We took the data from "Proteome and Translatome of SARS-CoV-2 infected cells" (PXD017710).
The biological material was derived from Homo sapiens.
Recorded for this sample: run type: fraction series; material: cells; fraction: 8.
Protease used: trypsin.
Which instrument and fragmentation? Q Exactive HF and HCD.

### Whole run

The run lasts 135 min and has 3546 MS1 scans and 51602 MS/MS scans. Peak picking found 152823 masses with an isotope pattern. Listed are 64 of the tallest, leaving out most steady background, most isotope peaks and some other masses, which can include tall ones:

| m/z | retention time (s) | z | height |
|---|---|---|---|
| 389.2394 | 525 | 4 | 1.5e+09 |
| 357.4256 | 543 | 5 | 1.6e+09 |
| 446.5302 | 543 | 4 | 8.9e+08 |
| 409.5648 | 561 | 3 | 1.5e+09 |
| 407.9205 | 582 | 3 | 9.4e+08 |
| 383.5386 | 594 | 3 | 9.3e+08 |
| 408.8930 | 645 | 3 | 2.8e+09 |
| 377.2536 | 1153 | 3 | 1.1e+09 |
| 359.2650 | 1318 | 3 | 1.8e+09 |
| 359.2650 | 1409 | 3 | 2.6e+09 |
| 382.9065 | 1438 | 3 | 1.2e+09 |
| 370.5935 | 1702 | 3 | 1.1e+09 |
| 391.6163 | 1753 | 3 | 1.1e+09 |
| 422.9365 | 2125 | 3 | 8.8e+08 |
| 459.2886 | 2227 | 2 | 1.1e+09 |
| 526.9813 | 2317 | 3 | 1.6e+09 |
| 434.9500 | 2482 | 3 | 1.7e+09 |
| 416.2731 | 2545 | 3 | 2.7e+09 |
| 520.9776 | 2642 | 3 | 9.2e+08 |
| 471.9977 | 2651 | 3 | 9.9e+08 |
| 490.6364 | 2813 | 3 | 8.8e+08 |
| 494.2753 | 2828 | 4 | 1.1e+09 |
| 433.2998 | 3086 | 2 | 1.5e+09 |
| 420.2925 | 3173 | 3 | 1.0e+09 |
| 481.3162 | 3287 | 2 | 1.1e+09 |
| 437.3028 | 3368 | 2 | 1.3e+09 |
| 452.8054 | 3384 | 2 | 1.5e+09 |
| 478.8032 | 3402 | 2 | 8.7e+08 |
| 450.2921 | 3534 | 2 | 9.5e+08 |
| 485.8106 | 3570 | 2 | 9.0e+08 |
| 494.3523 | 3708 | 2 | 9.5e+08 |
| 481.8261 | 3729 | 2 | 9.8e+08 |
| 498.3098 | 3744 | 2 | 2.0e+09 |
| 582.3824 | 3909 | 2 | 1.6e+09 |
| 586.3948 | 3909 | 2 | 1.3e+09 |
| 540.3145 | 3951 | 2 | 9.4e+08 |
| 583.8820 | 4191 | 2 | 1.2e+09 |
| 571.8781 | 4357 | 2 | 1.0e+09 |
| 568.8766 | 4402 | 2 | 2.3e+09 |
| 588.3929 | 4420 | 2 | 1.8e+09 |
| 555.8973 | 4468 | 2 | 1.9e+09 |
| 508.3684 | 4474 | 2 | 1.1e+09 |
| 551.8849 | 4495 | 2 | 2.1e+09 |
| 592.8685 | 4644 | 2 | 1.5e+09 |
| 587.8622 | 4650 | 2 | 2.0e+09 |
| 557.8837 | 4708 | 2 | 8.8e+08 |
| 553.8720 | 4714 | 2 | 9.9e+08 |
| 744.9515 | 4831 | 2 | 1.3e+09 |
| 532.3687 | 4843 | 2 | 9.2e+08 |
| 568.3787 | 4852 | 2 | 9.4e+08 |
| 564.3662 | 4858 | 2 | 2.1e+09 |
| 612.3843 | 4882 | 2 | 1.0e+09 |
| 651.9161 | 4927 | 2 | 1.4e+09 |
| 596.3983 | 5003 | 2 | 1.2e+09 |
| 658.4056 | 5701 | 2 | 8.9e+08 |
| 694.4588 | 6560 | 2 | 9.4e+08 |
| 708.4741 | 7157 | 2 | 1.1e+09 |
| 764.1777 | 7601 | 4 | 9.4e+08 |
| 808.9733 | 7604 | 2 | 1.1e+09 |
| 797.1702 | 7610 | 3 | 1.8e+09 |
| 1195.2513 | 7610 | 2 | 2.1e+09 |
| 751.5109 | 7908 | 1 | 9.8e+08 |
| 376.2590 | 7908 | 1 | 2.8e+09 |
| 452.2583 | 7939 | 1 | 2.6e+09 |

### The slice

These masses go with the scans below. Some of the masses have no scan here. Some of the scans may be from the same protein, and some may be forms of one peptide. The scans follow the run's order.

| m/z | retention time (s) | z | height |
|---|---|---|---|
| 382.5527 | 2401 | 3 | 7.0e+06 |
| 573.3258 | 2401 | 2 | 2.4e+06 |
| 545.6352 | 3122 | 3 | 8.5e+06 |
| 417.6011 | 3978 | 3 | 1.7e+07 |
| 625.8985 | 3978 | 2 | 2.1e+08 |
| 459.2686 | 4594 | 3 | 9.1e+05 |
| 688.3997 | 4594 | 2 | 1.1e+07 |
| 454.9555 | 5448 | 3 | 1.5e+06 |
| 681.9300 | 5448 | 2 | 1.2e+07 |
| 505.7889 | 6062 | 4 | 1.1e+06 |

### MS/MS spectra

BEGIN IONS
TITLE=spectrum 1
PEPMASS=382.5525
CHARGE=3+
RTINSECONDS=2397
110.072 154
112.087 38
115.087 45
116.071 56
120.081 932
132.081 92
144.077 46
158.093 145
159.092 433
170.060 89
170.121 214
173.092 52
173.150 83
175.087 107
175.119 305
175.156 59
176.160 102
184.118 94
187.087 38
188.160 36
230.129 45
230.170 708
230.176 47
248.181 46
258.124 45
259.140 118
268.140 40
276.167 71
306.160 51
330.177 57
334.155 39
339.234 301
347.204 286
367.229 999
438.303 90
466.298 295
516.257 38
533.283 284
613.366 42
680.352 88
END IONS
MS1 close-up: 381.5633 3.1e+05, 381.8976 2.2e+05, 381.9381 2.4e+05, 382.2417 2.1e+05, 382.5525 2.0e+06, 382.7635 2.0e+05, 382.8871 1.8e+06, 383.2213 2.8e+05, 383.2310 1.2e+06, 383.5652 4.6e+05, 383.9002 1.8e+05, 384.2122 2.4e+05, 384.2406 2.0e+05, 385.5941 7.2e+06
Interpreted peaks:
  175.119 y1
  276.167 y2
  347.204 y3
  533.283 y4
  680.352 y5
  367.229 b1
  184.118 b1²⁺
  466.298 b2
  613.366 b3
  158.093 y1-NH3
  259.140 y2-NH3
  330.177 y3-NH3
  516.257 y4-NH3
  339.234 a1
  438.303 a2
  173.092 AT internal
  230.129 WA-CO internal
  258.124 WA internal
  306.160 FW-CO internal
  334.155 FW internal
  110.072 imm(H)
  112.087 imm(R-NH3)
  120.081 imm(F)
  159.092 imm(W)
  230.170 cleaved tag
Sequence: (tmt)-HVFWATR, probability 99%

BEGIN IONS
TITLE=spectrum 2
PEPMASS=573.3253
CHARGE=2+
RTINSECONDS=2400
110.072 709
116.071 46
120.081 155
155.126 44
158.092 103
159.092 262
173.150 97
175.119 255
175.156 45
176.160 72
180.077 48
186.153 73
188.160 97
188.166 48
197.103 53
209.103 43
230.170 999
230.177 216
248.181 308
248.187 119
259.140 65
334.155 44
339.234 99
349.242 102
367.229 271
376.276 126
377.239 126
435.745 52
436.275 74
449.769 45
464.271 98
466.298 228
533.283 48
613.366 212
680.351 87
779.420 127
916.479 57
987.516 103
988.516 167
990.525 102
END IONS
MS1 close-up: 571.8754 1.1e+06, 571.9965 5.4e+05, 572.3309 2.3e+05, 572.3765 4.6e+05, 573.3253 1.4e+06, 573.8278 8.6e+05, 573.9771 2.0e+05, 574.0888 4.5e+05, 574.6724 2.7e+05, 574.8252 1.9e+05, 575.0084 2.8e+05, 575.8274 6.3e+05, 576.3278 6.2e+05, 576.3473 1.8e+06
The same neutral mass as scan 1, in a different charge state and at about the same time. Shared peaks include scan 1's b1, b2, b3, y1, y4 and y5.
Interpreted peaks:
  175.119 y1
  533.283 y4
  680.351 y5
  779.420 y6
  367.229 b1
  466.298 b2
  613.366 b3
  435.745 b5²⁺
  158.092 y1-NH3
  259.140 y2-NH3
  339.234 a1
  334.155 FW internal
  110.072 imm(H)
  120.081 imm(F)
  159.092 imm(W)
  230.170 cleaved tag
Sequence: (tmt)-HVFWATR, probability 99%

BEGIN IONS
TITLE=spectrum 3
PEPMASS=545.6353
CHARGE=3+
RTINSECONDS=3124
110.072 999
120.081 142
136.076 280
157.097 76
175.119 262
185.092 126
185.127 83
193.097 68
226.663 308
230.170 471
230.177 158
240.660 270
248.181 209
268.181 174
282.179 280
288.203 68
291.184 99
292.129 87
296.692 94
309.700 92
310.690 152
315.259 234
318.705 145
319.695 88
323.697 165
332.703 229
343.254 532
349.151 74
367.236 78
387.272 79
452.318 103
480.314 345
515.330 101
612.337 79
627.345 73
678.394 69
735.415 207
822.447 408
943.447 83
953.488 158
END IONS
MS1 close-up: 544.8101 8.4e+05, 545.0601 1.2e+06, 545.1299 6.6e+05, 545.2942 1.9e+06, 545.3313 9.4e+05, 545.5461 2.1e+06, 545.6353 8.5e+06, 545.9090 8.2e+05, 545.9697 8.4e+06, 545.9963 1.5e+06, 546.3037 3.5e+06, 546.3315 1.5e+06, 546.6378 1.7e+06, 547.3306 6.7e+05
Interpreted peaks:
  175.119 y1
  288.203 y2
  387.272 y3
  515.330 y4
  678.394 y5
  735.415 y6
  822.447 y7
  953.488 y8
  343.254 b1
  480.314 b2
  240.660 b2²⁺
  291.184 b3²⁺
  282.179 b3-H2O²⁺
  332.703 b4-H2O²⁺
  315.259 a1
  452.318 a2
  292.129 YQ internal
  349.151 GYQ internal
  110.072 imm(H)
  136.076 imm(Y)
  230.170 cleaved tag
Sequence: (tmt)-IHTTMSGYQVLR, probability 99%

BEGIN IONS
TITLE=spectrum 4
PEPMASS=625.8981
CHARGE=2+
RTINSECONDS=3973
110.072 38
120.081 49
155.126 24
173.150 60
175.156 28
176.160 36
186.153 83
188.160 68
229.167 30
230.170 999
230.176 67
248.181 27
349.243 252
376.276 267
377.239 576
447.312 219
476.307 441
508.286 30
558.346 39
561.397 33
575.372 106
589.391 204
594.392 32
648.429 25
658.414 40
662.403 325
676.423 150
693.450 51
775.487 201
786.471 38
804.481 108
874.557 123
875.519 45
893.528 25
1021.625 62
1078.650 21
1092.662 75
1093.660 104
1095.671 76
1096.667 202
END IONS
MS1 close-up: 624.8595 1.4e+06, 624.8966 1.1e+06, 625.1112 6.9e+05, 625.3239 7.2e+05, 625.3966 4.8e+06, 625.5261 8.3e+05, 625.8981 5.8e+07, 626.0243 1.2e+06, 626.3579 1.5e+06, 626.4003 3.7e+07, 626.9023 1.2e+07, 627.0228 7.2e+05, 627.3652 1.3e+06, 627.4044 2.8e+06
Interpreted peaks:
  376.276 y1
  447.312 y2
  575.372 y3
  662.403 y4
  775.487 y5
  874.557 y6
  377.239 b1
  476.307 b2
  589.391 b3
  676.423 b4
  804.481 b5
  875.519 b6
  558.346 y3-NH3
  658.414 b4-H2O
  786.471 b5-H2O
  349.243 a1
  561.397 a3
  648.429 a4
  120.081 imm(F)
  230.170 cleaved tag
Sequence: (tmt)-FVLSQAK(tmt), probability 99%

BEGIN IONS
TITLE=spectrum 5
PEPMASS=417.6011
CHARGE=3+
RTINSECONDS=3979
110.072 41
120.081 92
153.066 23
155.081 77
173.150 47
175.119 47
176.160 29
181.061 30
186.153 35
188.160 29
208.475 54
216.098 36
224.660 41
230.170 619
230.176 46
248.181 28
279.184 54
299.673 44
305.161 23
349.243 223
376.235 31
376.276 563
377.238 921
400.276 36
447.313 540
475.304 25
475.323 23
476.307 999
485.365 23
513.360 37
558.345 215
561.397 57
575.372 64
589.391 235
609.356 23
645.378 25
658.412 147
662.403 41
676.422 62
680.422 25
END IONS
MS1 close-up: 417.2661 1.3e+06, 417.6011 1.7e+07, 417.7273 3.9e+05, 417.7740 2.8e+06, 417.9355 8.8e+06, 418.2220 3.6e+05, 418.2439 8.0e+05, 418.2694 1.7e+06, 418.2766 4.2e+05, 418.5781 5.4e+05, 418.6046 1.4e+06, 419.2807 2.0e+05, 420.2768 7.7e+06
Same neutral mass as scan 4, in a different charge state and at about the same time. Recurring here: scan 4's b1, b2, b3, b4, y1, y2, y3 and y4.
Interpreted peaks:
  376.276 y1
  447.313 y2
  575.372 y3
  662.403 y4
  377.238 b1
  476.307 b2
  589.391 b3
  676.422 b4
  558.345 y3-NH3
  645.378 y4-NH3
  658.412 b4-H2O
  349.243 a1
  561.397 a3
  216.098 SQ internal
  120.081 imm(F)
  230.170 cleaved tag
Sequence: (tmt)-FVLSQAK(tmt), probability 99%

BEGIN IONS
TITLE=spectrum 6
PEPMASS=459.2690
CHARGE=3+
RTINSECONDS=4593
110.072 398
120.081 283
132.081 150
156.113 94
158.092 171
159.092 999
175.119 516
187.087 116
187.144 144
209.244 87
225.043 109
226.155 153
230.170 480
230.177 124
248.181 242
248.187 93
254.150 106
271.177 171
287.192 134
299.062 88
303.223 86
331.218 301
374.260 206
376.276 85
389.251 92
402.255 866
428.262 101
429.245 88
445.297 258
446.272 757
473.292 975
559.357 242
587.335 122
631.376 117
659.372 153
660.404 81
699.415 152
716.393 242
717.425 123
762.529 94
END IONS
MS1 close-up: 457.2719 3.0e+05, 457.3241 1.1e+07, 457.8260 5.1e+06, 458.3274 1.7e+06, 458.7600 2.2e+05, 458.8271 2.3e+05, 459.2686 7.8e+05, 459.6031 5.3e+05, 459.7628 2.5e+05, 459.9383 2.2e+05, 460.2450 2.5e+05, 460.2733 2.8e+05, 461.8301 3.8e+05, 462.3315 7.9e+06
Interpreted peaks:
  175.119 y1
  389.251 y3
  446.272 y4
  559.357 y5
  660.404 y6
  717.425 y7
  331.218 b1
  402.255 b2
  473.292 b3
  659.372 b4
  716.393 b5
  158.092 y1-NH3
  271.177 y2-NH3
  428.262 y4-H2O
  429.245 y4-NH3
  699.415 y7-H2O
  303.223 a1
  374.260 a2
  445.297 a3
  631.376 a4
  159.092 imm(W)
  230.170 cleaved tag
Sequence: (tmt)-TAAWGTLGTLR, probability 99%

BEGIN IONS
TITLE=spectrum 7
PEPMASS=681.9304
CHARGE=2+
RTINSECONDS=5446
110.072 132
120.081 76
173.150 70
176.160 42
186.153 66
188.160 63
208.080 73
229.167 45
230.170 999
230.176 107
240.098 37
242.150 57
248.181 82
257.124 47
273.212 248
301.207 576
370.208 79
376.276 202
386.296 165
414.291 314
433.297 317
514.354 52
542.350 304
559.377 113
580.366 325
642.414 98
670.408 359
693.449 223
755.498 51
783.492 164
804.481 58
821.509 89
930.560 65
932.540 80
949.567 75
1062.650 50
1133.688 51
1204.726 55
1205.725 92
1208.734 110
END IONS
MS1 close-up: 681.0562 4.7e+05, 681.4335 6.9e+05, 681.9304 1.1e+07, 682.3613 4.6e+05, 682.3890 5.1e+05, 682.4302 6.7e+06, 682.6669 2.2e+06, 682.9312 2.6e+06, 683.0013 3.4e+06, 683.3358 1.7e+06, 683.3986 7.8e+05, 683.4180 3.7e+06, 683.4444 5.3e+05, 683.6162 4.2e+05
Interpreted peaks:
  376.276 y1
  433.297 y2
  580.366 y3
  693.449 y4
  821.509 y5
  949.567 y6
  1062.650 y7
  301.207 b1
  414.291 b2
  542.350 b3
  670.408 b4
  783.492 b5
  930.560 b6
  804.481 y5-NH3
  932.540 y6-NH3
  273.212 a1
  386.296 a2
  514.354 a3
  642.414 a4
  755.498 a5
  242.150 IQ internal
  257.124 QQ internal
  370.208 IQQ internal
  120.081 imm(F)
  230.170 cleaved tag
Sequence: (tmt)-AIQQLFGK(tmt), probability 99%

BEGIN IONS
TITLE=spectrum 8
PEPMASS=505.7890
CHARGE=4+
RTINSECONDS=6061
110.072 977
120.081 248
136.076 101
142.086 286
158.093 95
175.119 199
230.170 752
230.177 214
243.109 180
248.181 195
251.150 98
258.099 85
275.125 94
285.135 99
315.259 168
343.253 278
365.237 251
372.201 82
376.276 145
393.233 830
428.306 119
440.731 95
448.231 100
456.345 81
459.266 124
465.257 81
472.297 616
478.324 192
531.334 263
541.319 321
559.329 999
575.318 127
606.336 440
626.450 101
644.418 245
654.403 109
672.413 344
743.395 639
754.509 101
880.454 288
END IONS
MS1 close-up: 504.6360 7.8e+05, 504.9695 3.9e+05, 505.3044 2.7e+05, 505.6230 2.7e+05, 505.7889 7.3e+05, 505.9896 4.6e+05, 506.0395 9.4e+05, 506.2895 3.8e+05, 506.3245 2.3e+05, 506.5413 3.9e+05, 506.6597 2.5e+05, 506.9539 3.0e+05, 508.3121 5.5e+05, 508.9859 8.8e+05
Interpreted peaks:
  175.119 y1
  459.266 y4
  606.336 y5
  743.395 y6
  372.201 y6²⁺
  880.454 y7
  440.731 y7²⁺
  343.253 b1
  472.297 b2
  559.329 b3
  672.413 b4
  158.093 y1-NH3
  541.319 b3-H2O
  654.403 b4-H2O
  315.259 a1
  531.334 a3
  644.418 a4
  243.109 GAN internal
  251.150 LH internal
  275.125 HH internal
  285.135 HF internal
  110.072 imm(H)
  120.081 imm(F)
  230.170 cleaved tag
Sequence: (tmt)-IESLIGANLHHFNLGR, probability 99%

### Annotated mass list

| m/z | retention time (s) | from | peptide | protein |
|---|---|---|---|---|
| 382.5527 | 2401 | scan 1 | (tmt)-HVFWATR | DHRSX |
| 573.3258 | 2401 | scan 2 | (tmt)-HVFWATR | DHRSX |
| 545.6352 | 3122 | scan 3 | (tmt)-IHTTMSGYQVLR | NOL6 |
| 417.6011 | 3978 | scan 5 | (tmt)-FVLSQAK(tmt) | TXNDC5 |
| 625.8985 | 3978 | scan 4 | (tmt)-FVLSQAK(tmt) | TXNDC5 |
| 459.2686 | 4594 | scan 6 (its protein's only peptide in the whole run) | (tmt)-TAAWGTLGTLR | ANXA9 (rests on one peptide) |
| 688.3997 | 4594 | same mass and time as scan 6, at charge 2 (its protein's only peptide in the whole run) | (tmt)-TAAWGTLGTLR | ANXA9 (rests on one peptide) |
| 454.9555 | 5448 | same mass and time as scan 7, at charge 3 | (tmt)-AIQQLFGK(tmt) | VPS53 |
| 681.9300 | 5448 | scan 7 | (tmt)-AIQQLFGK(tmt) | VPS53 |
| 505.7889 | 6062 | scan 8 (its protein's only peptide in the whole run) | (tmt)-IESLIGANLHHFNLGR | DGCR2 (rests on one peptide) |